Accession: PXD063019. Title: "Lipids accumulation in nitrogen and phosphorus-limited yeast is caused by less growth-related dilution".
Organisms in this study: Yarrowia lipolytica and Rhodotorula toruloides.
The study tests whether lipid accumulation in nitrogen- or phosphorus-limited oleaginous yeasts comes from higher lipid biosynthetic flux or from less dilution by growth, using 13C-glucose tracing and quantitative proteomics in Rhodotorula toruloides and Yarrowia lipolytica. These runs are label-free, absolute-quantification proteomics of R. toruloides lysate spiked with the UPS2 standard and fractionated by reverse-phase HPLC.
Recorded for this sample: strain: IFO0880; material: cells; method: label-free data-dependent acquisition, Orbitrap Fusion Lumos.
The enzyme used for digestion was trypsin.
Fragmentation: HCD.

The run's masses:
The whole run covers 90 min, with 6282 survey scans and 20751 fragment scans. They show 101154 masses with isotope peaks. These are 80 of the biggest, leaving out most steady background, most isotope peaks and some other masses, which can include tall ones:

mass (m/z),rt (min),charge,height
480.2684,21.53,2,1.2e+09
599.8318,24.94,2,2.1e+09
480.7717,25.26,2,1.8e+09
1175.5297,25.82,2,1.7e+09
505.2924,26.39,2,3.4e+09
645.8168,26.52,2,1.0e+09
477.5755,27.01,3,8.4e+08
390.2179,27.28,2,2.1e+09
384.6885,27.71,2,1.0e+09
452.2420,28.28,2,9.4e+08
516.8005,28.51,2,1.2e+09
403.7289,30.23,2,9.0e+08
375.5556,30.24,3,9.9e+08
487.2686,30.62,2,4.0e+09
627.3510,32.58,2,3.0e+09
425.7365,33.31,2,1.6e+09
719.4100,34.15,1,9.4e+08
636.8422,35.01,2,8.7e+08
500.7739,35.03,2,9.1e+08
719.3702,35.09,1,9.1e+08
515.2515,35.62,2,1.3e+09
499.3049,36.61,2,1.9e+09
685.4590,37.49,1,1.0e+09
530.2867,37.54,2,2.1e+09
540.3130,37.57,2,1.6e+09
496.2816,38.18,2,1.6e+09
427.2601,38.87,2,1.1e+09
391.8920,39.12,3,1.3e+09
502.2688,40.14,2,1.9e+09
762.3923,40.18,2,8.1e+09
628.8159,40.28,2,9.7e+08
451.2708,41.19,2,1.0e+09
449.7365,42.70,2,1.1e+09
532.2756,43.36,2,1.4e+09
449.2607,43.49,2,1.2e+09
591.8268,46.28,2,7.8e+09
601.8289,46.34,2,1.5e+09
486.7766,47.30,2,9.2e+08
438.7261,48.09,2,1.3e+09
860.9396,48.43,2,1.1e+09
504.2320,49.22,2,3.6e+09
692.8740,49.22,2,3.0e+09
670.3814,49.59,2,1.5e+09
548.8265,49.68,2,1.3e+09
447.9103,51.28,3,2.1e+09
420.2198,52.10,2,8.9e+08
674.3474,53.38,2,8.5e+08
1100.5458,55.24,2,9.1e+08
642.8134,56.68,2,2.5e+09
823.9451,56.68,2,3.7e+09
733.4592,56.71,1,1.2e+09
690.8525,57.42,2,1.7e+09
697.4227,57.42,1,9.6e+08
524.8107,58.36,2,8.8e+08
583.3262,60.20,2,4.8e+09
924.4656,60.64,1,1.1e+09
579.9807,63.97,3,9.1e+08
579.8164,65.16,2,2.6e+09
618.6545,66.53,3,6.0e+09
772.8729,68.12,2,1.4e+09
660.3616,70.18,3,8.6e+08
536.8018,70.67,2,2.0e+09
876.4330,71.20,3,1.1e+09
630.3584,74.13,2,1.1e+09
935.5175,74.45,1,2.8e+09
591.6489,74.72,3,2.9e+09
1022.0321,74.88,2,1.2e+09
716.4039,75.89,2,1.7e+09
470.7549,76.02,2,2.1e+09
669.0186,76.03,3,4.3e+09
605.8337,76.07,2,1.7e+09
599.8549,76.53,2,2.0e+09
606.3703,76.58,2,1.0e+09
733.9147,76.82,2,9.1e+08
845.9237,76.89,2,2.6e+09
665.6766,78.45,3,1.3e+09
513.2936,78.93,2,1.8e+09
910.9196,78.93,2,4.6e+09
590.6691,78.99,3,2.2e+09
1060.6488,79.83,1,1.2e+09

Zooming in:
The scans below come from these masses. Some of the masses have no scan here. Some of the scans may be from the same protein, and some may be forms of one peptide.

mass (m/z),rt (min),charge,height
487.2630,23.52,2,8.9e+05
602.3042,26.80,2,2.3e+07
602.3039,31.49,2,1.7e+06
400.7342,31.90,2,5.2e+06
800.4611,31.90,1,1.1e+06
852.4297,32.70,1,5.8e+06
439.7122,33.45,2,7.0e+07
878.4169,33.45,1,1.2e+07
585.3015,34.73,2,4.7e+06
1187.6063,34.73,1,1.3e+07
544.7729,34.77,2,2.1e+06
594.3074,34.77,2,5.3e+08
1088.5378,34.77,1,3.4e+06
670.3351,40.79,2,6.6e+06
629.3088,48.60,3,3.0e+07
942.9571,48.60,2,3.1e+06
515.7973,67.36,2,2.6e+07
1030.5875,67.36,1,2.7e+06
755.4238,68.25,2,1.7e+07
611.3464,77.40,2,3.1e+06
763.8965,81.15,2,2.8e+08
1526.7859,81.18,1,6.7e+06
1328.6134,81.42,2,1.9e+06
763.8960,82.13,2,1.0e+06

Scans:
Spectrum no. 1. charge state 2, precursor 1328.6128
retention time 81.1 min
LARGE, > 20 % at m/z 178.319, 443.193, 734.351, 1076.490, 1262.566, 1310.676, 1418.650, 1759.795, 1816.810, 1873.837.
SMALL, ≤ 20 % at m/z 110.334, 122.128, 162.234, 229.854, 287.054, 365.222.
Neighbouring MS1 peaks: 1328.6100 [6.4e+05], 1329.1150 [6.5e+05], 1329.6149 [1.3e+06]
Potential peptides:
1. C[+125.0477]TLVQLGGPEDGVGENEVMAEVER (90%)
From: C-1-tetrahydrofolate synthase, cytoplasmic (AAT19DRAFT_15366, A0A2T0A717)
Assigned peaks: 1873.837 y18; 1418.650 y13; 443.193 b3; 1262.566 y11; 1759.795 y16; 734.351 y6; 1816.810 y17; 1076.490 y9

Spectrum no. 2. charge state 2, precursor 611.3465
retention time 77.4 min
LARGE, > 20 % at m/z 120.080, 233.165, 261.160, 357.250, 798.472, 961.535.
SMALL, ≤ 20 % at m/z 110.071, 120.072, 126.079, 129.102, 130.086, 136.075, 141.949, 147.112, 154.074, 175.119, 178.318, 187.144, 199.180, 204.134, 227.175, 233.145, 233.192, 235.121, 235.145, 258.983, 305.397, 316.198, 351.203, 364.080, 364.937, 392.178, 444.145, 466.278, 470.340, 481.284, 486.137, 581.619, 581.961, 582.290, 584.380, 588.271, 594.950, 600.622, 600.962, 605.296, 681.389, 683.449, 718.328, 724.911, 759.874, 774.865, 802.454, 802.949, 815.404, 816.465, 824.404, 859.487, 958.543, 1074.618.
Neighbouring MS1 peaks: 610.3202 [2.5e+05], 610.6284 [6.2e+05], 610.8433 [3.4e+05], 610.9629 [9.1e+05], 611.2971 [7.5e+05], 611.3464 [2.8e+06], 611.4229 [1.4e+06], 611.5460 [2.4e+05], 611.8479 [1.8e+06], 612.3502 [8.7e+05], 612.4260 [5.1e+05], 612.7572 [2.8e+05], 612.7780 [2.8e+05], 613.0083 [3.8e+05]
Potential peptides:
1. FLYDVNLPIK (99%)
From: C-1-tetrahydrofolate synthase, cytoplasmic (AAT19DRAFT_15366, A0A2T0A717)
Assigned peaks: 961.535 y8; 233.165 a2; 120.080 imm F; 798.472 y7; 261.160 b2; 357.250 y3; 683.449 y6; 136.075 imm Y; 1074.618 y9; 584.380 y5; 147.112 y1; 129.102 y1-H2O; 130.086 y1-NH3

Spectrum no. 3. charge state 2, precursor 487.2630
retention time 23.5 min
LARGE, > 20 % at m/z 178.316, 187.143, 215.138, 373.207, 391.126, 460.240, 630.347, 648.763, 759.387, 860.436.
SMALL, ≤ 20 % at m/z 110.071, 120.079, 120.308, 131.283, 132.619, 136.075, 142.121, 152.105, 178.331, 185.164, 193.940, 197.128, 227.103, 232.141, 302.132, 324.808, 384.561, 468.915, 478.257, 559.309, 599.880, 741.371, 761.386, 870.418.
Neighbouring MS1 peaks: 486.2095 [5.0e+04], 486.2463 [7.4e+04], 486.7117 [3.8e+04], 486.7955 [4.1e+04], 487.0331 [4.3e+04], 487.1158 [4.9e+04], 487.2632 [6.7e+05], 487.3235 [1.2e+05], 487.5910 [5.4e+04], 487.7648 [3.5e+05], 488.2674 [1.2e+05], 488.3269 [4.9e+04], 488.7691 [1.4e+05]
Potential peptides:
1. ITEAVSPEK (99%)
From: C-1-tetrahydrofolate synthase, cytoplasmic (AAT19DRAFT_15366, A0A2T0A717)
Assigned peaks: 759.387 y7; 860.436 y8; 187.143 a2; 630.347 y6; 215.138 b2; 460.240 y4; 373.207 y3; 197.128 b2-H2O; 559.309 y5; 741.371 y7-H2O; 478.257 prec-H2O 2+; 227.103 int PE; 302.132 int TEA

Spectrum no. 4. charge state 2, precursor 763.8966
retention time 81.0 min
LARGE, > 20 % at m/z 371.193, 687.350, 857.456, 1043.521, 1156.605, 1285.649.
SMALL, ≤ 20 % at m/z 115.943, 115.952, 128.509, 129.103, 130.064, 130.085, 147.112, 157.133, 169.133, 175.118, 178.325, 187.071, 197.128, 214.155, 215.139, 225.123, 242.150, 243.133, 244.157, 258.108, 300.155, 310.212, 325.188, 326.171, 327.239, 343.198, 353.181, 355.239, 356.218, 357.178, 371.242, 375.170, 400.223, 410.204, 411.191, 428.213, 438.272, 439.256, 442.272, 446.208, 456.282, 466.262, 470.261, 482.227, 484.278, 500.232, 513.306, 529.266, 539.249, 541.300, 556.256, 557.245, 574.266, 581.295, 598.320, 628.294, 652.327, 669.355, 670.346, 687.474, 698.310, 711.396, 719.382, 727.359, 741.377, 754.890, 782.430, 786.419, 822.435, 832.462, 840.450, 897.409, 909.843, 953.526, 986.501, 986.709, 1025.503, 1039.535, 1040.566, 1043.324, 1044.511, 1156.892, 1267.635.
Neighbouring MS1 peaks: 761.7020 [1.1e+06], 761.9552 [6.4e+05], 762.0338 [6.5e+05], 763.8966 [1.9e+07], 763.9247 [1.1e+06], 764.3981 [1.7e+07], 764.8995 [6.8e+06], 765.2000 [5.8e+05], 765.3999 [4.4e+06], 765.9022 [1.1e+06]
Potential peptides:
1. GAIELGEAVIQAC[+125.0477]K (99%)
From: C-1-tetrahydrofolate synthase, cytoplasmic (AAT19DRAFT_15366, A0A2T0A717)
Assigned peaks: 1043.521 y9; 1156.605 y10; 371.193 b4; 1285.649 y11; 857.456 y7; 687.350 y5; 242.150 b3; 986.501 y8; 574.266 y4; 786.419 y6; 243.133 int IE; 446.208 y3; 343.198 a4; 484.278 b5; 375.170 y2; 456.282 a5; 353.181 b4-H2O; 557.245 y4-NH3; 840.450 b9; 215.139 int IE-CO; 258.108 int GEA; 1267.635 y11-H2O; 741.377 b8; 356.218 int IEL; 754.890 prec-H2O 2+; 556.256 y4-H2O; 541.300 b6; 147.112 y1; 300.155 int ELG; 214.155 a3; 652.327 b7-H2O; 953.526 b10; 1025.503 y9-H2O; 357.178 int GEAV; 466.262 b5-H2O; 187.071 int GE; 670.346 b7; 822.435 b9-H2O; 225.123 int IE-H2O; 129.103 y1-H2O; 513.306 a6; 130.085 y1-NH3

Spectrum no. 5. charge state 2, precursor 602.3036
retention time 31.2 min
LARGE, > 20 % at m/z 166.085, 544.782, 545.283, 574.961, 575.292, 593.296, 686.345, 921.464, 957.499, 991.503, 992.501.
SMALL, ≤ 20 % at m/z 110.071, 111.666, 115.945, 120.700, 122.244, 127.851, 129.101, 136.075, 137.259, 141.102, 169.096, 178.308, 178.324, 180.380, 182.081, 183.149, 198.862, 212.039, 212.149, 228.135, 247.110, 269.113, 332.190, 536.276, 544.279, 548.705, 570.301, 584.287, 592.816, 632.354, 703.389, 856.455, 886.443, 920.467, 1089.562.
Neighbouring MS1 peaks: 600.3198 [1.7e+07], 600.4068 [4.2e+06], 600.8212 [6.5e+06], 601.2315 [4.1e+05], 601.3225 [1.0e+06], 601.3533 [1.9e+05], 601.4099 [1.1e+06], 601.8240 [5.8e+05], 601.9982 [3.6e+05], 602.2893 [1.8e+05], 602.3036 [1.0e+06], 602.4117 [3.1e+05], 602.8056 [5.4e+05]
Potential peptides:
1. VM[+15.9949]TGLGPAEQGK (90%)
From: C-1-tetrahydrofolate synthase, cytoplasmic (AAT19DRAFT_15366, A0A2T0A717)
Assigned peaks: 957.499 y10; 575.292 b6; 686.345 y7; 593.296 prec-H2O 2+; 247.110 b2; 856.455 y9; 129.101 y1-H2O; 570.301 prec-CH4SO 2+; 228.135 int GLG; 332.190 y3

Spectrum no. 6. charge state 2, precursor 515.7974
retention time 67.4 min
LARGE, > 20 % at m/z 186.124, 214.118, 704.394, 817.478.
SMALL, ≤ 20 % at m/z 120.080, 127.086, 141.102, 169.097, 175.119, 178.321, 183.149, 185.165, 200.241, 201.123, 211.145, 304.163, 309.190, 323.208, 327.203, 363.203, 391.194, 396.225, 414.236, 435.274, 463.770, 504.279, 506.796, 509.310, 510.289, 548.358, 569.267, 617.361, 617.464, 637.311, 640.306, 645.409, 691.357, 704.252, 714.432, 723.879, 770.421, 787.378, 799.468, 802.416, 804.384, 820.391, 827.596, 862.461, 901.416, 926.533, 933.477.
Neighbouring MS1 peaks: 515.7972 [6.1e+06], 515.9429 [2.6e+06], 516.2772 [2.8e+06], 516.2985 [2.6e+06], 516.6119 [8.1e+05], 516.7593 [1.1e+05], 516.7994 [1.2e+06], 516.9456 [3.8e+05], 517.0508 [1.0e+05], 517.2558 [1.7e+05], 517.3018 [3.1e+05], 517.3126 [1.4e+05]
Potential peptides:
1. NVLSILSER (99%)
From: BY PROTMAP: gi|472588453|gb|EMS25925.1| protein tyrosine phosphatase [Rhodosporidium toruloides NP11] gi|647396245|emb|CDR38269.1| RHTO0S03e07206g1_1 [Rhodosporidium toruloides] (FGENESH: predicted gene_1.569, A0A0K3C7A3)
Assigned peaks: 817.478 y7; 186.124 a2; 704.394 y6; 214.118 b2; 504.279 y4; 327.203 b3; 617.361 y5; 391.194 y3; 175.119 y1; 799.468 y7-H2O; 396.225 b4-H2O; 414.236 b4; 201.123 int LS; 304.163 y2; 509.310 b5-H2O; 506.796 prec-H2O 2+; 510.289 b5-NH3
Likely co-fragmented peptide: ERPGEAFNPLLFR/3 at m/z 515.94, with 435.274 y3; 548.358 y4; 569.267 b5; 640.306 b6; 645.409 y5; 787.378 b7; 901.416 b8

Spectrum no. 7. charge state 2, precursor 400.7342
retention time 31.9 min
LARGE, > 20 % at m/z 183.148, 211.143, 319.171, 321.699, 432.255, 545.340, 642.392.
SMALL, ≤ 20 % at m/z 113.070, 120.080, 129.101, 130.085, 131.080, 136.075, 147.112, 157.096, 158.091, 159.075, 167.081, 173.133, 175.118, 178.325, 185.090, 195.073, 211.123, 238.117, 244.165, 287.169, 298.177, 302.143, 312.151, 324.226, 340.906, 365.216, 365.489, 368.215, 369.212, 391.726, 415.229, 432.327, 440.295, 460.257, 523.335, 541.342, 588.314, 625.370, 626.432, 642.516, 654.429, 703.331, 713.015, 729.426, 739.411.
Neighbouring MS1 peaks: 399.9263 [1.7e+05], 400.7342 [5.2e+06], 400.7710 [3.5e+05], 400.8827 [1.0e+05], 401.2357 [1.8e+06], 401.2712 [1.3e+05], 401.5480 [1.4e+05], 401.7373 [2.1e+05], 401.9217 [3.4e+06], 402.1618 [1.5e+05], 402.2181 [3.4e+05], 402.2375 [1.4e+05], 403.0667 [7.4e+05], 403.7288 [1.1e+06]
Potential peptides:
1. ASPLLGSR (99%)
From: HECT-like Ubiquitin-conjugating enzyme (E2)-binding-domain containing protein (AAT19DRAFT_11460, A0A2S9ZWU9)
Assigned peaks: 321.699 y6 2+; 432.255 y4; 642.392 y6; 545.340 y5; 183.148 int PL-CO; 319.171 y3; 211.143 int PL; 131.080 a2; 159.075 b2; 175.118 y1; 238.117 b3-H2O; 324.226 int PLL; 415.229 y4-NH3; 369.212 b4; 167.081 int SP-H2O; 365.216 y7 2+; 157.096 int SP-CO; 391.726 prec-H2O 2+; 298.177 int SPL; 729.426 y7; 158.091 y1-NH3; 185.090 int SP; 625.370 y6-NH3; 302.143 y3-NH3

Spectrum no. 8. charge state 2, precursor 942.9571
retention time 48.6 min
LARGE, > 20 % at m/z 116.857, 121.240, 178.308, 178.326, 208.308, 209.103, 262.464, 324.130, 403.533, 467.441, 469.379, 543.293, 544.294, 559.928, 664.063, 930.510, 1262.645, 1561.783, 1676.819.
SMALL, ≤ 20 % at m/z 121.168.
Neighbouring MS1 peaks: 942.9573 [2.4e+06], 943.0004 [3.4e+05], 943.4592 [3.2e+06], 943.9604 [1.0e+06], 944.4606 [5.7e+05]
Potential peptides:
1. AHDPTTSSASPVMLSVER (60%)
From: HECT-like Ubiquitin-conjugating enzyme (E2)-binding-domain containing protein (AAT19DRAFT_11460, A0A2S9ZWU9), if the peptide is right
Assigned peaks: 1561.783 y15; 324.130 b3; 209.103 b2; 930.510 y8; 1676.819 y16; 1262.645 y12

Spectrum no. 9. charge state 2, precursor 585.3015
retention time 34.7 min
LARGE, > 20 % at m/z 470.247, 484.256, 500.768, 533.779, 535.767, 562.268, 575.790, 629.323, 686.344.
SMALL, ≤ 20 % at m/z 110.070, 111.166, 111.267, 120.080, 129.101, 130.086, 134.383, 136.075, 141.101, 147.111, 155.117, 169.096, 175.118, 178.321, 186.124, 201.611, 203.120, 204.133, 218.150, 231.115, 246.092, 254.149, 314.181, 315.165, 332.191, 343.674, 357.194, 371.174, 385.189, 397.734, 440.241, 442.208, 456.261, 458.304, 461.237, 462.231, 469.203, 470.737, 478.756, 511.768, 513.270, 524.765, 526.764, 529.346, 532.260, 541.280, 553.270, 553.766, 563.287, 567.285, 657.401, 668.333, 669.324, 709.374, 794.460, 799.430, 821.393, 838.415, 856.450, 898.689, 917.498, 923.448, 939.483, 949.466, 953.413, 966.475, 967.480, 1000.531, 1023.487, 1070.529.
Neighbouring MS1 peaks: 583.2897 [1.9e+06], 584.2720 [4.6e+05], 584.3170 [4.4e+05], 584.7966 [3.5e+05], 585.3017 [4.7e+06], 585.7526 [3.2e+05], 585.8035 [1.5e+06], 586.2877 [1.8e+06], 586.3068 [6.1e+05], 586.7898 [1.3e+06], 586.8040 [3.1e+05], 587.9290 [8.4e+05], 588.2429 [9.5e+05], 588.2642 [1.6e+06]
Relative to scan 5, the neutral mass is about 34.00 Da lighter. Recurring here: that scan's y3, y7 and y9. Shifted by that mass: that scan's b6 to 541.280.
Potential peptides:
1. VMT[-18.0106]GLGPAEQGK (90%)
From: C-1-tetrahydrofolate synthase, cytoplasmic (AAT19DRAFT_15366, A0A2T0A717)
Assigned peaks: 535.767 y11 2+; 686.344 y7; 470.247 y10 2+; 629.323 y6; 484.256 b5; 204.133 y2; 799.430 y8; 856.450 y9; 456.261 a5; 939.483 y10; 332.191 y3; 371.174 b4; 461.237 y4; 129.101 y1-H2O; 1070.529 y11; 254.149 int T[-18.0106]GL; 203.120 a2; 541.280 b6; 315.165 y6 2+; 147.111 y1; 668.333 y7-H2O; 838.415 b9; 169.096 int PA; 141.101 int PA-CO; 385.189 int MT[-18.0106]GL; 966.475 b10; 343.674 y7 2+; 231.115 b2; 669.324 y7-NH3; 314.181 y3-H2O; 1023.487 b11; 130.086 y1-NH3; 526.764 y11-H2O 2+; 709.374 b8; 186.124 y2-H2O

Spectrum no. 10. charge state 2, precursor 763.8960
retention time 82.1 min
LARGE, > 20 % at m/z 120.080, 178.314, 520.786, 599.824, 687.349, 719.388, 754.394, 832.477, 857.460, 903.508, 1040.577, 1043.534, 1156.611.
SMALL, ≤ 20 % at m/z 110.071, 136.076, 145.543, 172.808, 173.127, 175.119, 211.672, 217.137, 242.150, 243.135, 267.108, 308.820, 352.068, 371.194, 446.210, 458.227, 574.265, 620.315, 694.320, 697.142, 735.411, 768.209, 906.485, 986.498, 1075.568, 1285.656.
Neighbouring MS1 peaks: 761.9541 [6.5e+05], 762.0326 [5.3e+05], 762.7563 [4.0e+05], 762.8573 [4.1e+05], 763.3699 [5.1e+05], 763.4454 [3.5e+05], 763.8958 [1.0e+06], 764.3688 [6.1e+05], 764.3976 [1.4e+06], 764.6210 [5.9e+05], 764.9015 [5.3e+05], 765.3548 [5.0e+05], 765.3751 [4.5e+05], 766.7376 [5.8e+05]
Same precursor as scan 4. Recurring here: that scan's y3, y4, y5, y7, y8, y9, y10 and y11.
Potential peptides:
1. GAIELGEAVIQAC[+125.0477]K (99%)
From: C-1-tetrahydrofolate synthase, cytoplasmic (AAT19DRAFT_15366, A0A2T0A717)
Assigned peaks: 1043.534 y9; 1156.611 y10; 687.349 y5; 857.460 y7; 1285.656 y11; 242.150 b3; 371.194 b4; 574.265 y4; 986.498 y8; 446.210 y3

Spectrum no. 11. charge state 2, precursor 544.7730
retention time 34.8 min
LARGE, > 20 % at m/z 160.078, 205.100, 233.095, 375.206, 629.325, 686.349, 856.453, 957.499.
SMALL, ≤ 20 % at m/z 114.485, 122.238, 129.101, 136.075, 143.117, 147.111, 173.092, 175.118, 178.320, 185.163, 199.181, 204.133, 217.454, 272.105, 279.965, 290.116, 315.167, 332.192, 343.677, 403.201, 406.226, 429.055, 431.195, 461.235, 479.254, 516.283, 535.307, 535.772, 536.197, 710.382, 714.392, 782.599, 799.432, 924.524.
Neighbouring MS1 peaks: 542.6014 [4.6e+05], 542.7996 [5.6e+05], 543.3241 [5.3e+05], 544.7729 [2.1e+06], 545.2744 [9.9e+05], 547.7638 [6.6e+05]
Against scan 9, this peptide measures about 81.06 Da lighter. The two peak together, so the shorter may have broken off the longer in the ion source. Shared peaks include that scan's y3, y4, y6, y6 2+, y7, y7 2+, y8 and y9. Moved by the same mass: scan 9's b4 to 290.116 (b3 here), b5 to 403.201 (b4 here).
Potential peptides:
1. MTGLGPAEQGK (99%)
From: C-1-tetrahydrofolate synthase, cytoplasmic (AAT19DRAFT_15366, A0A2T0A717)
Assigned peaks: 686.349 y7; 856.453 y9; 629.325 y6; 233.095 b2; 957.499 y10; 205.100 a2; 375.206 a4; 290.116 b3; 272.105 b3-H2O; 535.772 prec-H2O 2+; 799.432 y8; 315.167 y6 2+; 332.192 y3; 204.133 y2; 343.677 y7 2+; 461.235 y4; 129.101 y1-H2O; 479.254 y10 2+; 403.201 b4; 147.111 y1

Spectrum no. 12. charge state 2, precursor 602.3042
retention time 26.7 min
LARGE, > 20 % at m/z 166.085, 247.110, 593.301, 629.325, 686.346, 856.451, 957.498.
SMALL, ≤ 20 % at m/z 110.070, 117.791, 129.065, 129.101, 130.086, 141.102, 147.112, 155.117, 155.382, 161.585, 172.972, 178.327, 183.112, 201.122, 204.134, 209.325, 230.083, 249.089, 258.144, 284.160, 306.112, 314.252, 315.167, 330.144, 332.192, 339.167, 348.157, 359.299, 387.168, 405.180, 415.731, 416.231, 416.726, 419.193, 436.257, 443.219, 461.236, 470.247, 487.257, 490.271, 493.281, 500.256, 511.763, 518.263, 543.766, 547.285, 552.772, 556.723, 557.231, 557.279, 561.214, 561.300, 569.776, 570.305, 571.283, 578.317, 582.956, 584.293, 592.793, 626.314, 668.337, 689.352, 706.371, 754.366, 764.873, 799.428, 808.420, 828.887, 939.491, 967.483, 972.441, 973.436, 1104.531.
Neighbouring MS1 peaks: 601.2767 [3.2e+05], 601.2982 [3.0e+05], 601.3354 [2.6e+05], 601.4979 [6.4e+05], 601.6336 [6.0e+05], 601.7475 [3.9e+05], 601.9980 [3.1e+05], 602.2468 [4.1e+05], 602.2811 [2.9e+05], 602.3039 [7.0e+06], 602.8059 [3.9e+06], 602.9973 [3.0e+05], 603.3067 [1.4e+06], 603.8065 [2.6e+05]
The same precursor as scan 5, but 5 min earlier. Recurring here: scan 5's b2, y3, y7, y9 and y10.
Potential peptides:
1. VM[+15.9949]TGLGPAEQGK (99%)
From: C-1-tetrahydrofolate synthase, cytoplasmic (AAT19DRAFT_15366, A0A2T0A717)
Assigned peaks: 957.498 y10; 686.346 y7; 247.110 b2; 856.451 y9; 629.325 y6; 593.301 prec-H2O 2+; 570.305 prec-CH4SO 2+; 543.766 y11-H2O 2+; 799.428 y8; 470.247 y10-H2O 2+; 332.192 y3; 204.134 y2; 939.491 y10-H2O; 552.772 y11 2+; 405.180 b4; 348.157 b3; 315.167 y6 2+; 461.236 y4; 129.101 y1-H2O; 249.089 int M[+15.9949]T; 147.112 y1; 130.086 y1-NH3; 419.193 int M[+15.9949]TGL; 518.263 b5; 284.160 b3-CH4SO; 808.420 b9-CH4SO; 183.112 b2-CH4SO; 500.256 b5-H2O; 490.271 a5; 668.337 y7-H2O; 1104.531 y11; 330.144 b3-H2O; 306.112 int M[+15.9949]TG; 387.168 b4-H2O; 443.219 y4-H2O; 557.279 b6-H2O

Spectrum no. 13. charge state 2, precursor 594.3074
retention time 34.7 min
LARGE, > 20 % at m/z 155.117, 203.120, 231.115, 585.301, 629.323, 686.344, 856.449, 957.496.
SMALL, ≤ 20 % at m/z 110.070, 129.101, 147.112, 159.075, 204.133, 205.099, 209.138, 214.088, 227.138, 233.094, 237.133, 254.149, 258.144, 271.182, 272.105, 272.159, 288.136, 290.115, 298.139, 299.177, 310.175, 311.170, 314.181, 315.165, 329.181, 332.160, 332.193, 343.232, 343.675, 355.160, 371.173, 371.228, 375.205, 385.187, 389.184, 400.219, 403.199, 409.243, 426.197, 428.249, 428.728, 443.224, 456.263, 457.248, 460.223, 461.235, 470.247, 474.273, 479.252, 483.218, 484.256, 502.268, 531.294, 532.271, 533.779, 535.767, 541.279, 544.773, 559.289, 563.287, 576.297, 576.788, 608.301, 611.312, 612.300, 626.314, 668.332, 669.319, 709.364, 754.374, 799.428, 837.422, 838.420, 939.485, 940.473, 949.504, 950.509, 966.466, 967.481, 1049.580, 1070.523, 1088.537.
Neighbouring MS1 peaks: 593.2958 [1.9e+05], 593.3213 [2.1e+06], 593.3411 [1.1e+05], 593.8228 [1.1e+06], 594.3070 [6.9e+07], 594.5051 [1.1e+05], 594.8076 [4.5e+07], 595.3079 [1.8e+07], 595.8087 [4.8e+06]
Relative to scan 5, this peptide measures about 15.99 Da lighter. Recurring here: that scan's y3, y7, y9 and y10. Moved by the same mass: that scan's b2 to 231.115, b6 to 559.289.
Potential peptides:
1. VMTGLGPAEQGK (99%)
From: C-1-tetrahydrofolate synthase, cytoplasmic (AAT19DRAFT_15366, A0A2T0A717)
Assigned peaks: 957.496 y10; 686.344 y7; 203.120 a2; 856.449 y9; 629.323 y6; 585.301 prec-H2O 2+; 231.115 b2; 799.428 y8; 535.767 y11-H2O 2+; 479.252 y10 2+; 470.247 y10-H2O 2+; 1088.537 y11; 474.273 a5; 315.165 y6 2+; 272.159 int TGL; 332.193 y3; 204.133 y2; 461.235 y4; 332.160 b3; 484.256 b5-H2O; 371.173 b4-H2O; 403.199 int MTGL; 541.279 b6-H2O; 233.094 int MT; 400.219 y8 2+; 502.268 b5; 544.773 y11 2+; 939.485 y10-H2O; 389.184 b4; 668.332 y7-H2O; 483.218 int PAEQG; 329.181 int TGLG; 159.075 int TG; 314.181 y3-H2O; 426.197 int PAEQ; 531.294 a6; 290.115 int MTG; 254.149 int TGL-H2O; 343.675 y7 2+; 443.224 y4-H2O; 940.473 y10-NH3; 559.289 b6; 1070.523 y11-H2O; 669.319 y7-NH3; 532.271 y5; 428.728 y9 2+; 272.105 int MTG-H2O; 129.101 y1-H2O; 147.112 y1; 205.099 int MT-CO; 611.312 y6-H2O; 355.160 int GPAE; 709.364 b8-H2O; 966.466 b10-H2O; 298.139 int PAE; 612.300 y6-NH3

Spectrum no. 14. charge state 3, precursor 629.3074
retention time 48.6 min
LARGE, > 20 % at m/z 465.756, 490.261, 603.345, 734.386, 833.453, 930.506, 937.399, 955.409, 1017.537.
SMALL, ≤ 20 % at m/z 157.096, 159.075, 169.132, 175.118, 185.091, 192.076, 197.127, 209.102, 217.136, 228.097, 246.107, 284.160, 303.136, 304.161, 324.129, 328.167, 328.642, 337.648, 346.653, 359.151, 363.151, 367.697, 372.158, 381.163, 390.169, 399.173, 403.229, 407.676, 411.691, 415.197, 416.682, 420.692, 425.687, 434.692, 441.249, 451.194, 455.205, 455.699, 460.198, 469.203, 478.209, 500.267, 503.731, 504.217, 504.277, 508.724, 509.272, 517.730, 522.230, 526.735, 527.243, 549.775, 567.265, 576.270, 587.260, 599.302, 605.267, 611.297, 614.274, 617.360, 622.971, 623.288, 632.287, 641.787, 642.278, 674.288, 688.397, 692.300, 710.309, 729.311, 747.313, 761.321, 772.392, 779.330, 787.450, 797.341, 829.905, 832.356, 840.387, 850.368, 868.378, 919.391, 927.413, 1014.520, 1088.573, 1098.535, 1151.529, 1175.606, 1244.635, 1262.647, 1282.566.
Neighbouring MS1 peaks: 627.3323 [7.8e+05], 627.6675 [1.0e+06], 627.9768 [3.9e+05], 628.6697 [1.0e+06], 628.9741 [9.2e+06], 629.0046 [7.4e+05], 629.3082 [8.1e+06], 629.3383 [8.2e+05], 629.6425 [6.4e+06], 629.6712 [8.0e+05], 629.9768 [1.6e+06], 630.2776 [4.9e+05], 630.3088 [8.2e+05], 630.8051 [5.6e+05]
Potential peptides:
1. AHDPTTSSASPVMLSVER picked at isotope +1 (99%)
From: HECT-like Ubiquitin-conjugating enzyme (E2)-binding-domain containing protein (AAT19DRAFT_11460, A0A2S9ZWU9)
Assigned peaks: 930.506 y8; 734.386 y6; 465.756 y8 2+; 603.345 y5; 490.261 y4; 955.409 b10; 937.399 b10-H2O; 833.453 y7; 1017.537 y9; 868.378 b9; 779.330 b8-H2O; 169.132 int PV-CO; 622.971 prec-H2O 3+; 324.129 b3; 197.127 int PV; 850.368 b9-H2O; 509.272 y9 2+; 425.687 b9-H2O 2+; 469.203 b10-H2O 2+; 1151.529 b12; 797.341 b8; 478.209 b10 2+; 209.102 b2; 390.169 b8-H2O 2+; 517.730 b11-H2O 2+; 710.309 b7; 526.735 b11 2+; 403.229 y3; 692.300 b7-H2O; 175.118 y1; 1088.573 y10; 303.136 b6-H2O 2+; 567.265 b12-H2O 2+; 328.167 int PVM; 576.270 b12 2+; 772.392 y15-H2O 2+; 1282.566 b13; 434.692 b9 2+; 605.267 b6-H2O; 304.161 y2; 522.230 b5; 284.160 int SPV; 228.097 int SSA-H2O; 346.653 b7-H2O 2+; 829.905 y16-H2O 2+; 185.091 int SP; 399.173 b8 2+; 415.197 int SPVM; 451.194 int HDPT; 157.096 int SP-CO; 1175.606 y11; 159.075 int SA; 840.387 a9; 500.267 y9-H2O 2+; 367.697 y6 2+; 246.107 int SSA; 927.413 a10; 641.787 b13 2+; 504.217 b5-H2O; 1262.647 y12; 441.249 int PVML; 1244.635 y12-H2O

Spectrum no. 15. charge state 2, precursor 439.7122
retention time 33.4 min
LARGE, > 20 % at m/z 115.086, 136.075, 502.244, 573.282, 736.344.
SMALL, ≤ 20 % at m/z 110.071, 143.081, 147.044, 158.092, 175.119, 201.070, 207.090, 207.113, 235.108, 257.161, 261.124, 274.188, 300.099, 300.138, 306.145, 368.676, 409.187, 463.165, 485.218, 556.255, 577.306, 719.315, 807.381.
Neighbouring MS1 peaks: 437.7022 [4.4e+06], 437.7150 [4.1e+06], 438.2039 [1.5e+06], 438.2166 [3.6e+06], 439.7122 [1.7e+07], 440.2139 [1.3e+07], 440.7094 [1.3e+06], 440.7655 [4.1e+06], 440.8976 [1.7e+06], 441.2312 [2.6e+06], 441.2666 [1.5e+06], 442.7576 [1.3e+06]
Potential peptides:
1. AAYAC[+125.0477]VR (99%)
From: C-1-tetrahydrofolate synthase, cytoplasmic (AAT19DRAFT_15366, A0A2T0A717)
Assigned peaks: 736.344 y5; 573.282 y4; 136.075 imm Y; 502.244 y3; 115.086 a2; 207.113 int AY-CO; 143.081 b2; 807.381 y6; 368.676 y5 2+; 235.108 int AY; 175.119 y1; 306.145 b3; 274.188 y2; 485.218 y3-NH3; 463.165 int YAC[+125.0477]; 556.255 y4-NH3; 719.315 y5-NH3; 257.161 y2-NH3; 300.099 int AC[+125.0477]; 158.092 y1-NH3

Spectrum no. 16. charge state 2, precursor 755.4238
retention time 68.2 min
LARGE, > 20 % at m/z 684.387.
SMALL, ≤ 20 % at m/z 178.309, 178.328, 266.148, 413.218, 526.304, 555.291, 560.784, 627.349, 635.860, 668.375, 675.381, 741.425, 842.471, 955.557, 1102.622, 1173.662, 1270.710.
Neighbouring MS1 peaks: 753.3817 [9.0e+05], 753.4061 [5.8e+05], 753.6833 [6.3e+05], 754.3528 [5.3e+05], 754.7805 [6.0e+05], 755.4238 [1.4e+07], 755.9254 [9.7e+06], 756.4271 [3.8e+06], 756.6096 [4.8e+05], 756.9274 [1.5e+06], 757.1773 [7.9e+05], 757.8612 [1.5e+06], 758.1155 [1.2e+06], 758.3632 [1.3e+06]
Potential peptides:
1. AAPPAFLTPSPTALR (99%)
From: BY PROTMAP: gi|472588453|gb|EMS25925.1| protein tyrosine phosphatase [Rhodosporidium toruloides NP11] gi|647396245|emb|CDR38269.1| RHTO0S03e07206g1_1 [Rhodosporidium toruloides] (FGENESH: predicted gene_1.569, A0A0K3C7A3)
Assigned peaks: 684.387 y13 2+; 741.425 y7; 1270.710 y12; 842.471 y8; 955.557 y9; 1102.622 y10; 675.381 y13-H2O 2+; 266.148 int APP; 635.860 y12 2+; 555.291 b6; 668.375 b7; 1173.662 y11; 413.218 int PPAF; 526.304 int PPAFL; 627.349 y6-NH3

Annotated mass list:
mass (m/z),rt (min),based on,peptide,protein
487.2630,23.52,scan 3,ITEAVSPEK,"C-1-tetrahydrofolate synthase, cytoplasmic (A0A2T0A717)"
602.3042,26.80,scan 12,VM[+15.9949]TGLGPAEQGK,"C-1-tetrahydrofolate synthase, cytoplasmic (A0A2T0A717)"
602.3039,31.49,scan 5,VM[+15.9949]TGLGPAEQGK,"C-1-tetrahydrofolate synthase, cytoplasmic (A0A2T0A717)"
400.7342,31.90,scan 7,ASPLLGSR,HECT-like Ubiquitin-conjugating enzyme (E2)-binding-domain containing protein (A0A2S9ZWU9)
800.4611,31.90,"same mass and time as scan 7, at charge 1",ASPLLGSR,HECT-like Ubiquitin-conjugating enzyme (E2)-binding-domain containing protein (A0A2S9ZWU9)
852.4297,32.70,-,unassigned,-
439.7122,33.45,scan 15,AAYAC[+125.0477]VR,"C-1-tetrahydrofolate synthase, cytoplasmic (A0A2T0A717)"
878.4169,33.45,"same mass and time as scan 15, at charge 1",AAYAC[+125.0477]VR,"C-1-tetrahydrofolate synthase, cytoplasmic (A0A2T0A717)"
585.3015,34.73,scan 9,VMT[-18.0106]GLGPAEQGK,"C-1-tetrahydrofolate synthase, cytoplasmic (A0A2T0A717)"
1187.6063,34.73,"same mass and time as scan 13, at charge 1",VMTGLGPAEQGK,"C-1-tetrahydrofolate synthase, cytoplasmic (A0A2T0A717)"
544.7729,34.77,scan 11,MTGLGPAEQGK,"C-1-tetrahydrofolate synthase, cytoplasmic (A0A2T0A717)"
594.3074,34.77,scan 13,VMTGLGPAEQGK,"C-1-tetrahydrofolate synthase, cytoplasmic (A0A2T0A717)"
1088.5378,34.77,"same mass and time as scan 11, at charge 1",MTGLGPAEQGK,"C-1-tetrahydrofolate synthase, cytoplasmic (A0A2T0A717)"
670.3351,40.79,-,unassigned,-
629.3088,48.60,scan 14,AHDPTTSSASPVMLSVER picked at isotope +1,HECT-like Ubiquitin-conjugating enzyme (E2)-binding-domain containing protein (A0A2S9ZWU9)
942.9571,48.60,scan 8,AHDPTTSSASPVMLSVER (uncertain),"HECT-like Ubiquitin-conjugating enzyme (E2)-binding-domain containing protein (A0A2S9ZWU9), if the peptide is right"
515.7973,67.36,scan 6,NVLSILSER,BY PROTMAP: gi|472588453|gb|EMS25925.1| protein tyrosine phosphatase [Rhodosporidium toruloides NP11] gi|647396245|emb|CDR38269.1| RHTO0S03e07206g1_1 [Rhodosporidium toruloides] (A0A0K3C7A3)
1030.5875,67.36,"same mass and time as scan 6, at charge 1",NVLSILSER,BY PROTMAP: gi|472588453|gb|EMS25925.1| protein tyrosine phosphatase [Rhodosporidium toruloides NP11] gi|647396245|emb|CDR38269.1| RHTO0S03e07206g1_1 [Rhodosporidium toruloides] (A0A0K3C7A3)
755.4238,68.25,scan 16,AAPPAFLTPSPTALR,BY PROTMAP: gi|472588453|gb|EMS25925.1| protein tyrosine phosphatase [Rhodosporidium toruloides NP11] gi|647396245|emb|CDR38269.1| RHTO0S03e07206g1_1 [Rhodosporidium toruloides] (A0A0K3C7A3)
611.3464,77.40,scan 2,FLYDVNLPIK,"C-1-tetrahydrofolate synthase, cytoplasmic (A0A2T0A717)"
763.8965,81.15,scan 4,GAIELGEAVIQAC[+125.0477]K,"C-1-tetrahydrofolate synthase, cytoplasmic (A0A2T0A717)"
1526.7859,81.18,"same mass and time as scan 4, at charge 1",GAIELGEAVIQAC[+125.0477]K,"C-1-tetrahydrofolate synthase, cytoplasmic (A0A2T0A717)"
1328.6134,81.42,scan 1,C[+125.0477]TLVQLGGPEDGVGENEVMAEVER,"C-1-tetrahydrofolate synthase, cytoplasmic (A0A2T0A717)"
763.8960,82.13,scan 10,GAIELGEAVIQAC[+125.0477]K,"C-1-tetrahydrofolate synthase, cytoplasmic (A0A2T0A717)"

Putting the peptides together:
- Scans 1, 2, 3, 4, 5, 9, 10, 11, 12, 13 and 15: 7 peptides of C-1-tetrahydrofolate synthase, cytoplasmic (AAT19DRAFT_15366, A0A2T0A717). These scans cover residues 133-156, 184-192, 472-478, 612-623, 870-883 and 890-899 of its 1010 residues.
- Scans 6 and 16: 2 peptides of BY PROTMAP: gi|472588453|gb|EMS25925.1| protein tyrosine phosphatase [Rhodosporidium toruloides NP11] gi|647396245|emb|CDR38269.1| RHTO0S03e07206g1_1 [Rhodosporidium toruloides] (FGENESH: predicted gene_1.569, A0A0K3C7A3). These scans cover residues 5-28 of its 396 residues.
- Scans 7 and 14: 2 peptides of HECT-like Ubiquitin-conjugating enzyme (E2)-binding-domain containing protein (AAT19DRAFT_11460, A0A2S9ZWU9). These scans cover residues 190-215 of its 1144 residues. Scan 8 may belong here too.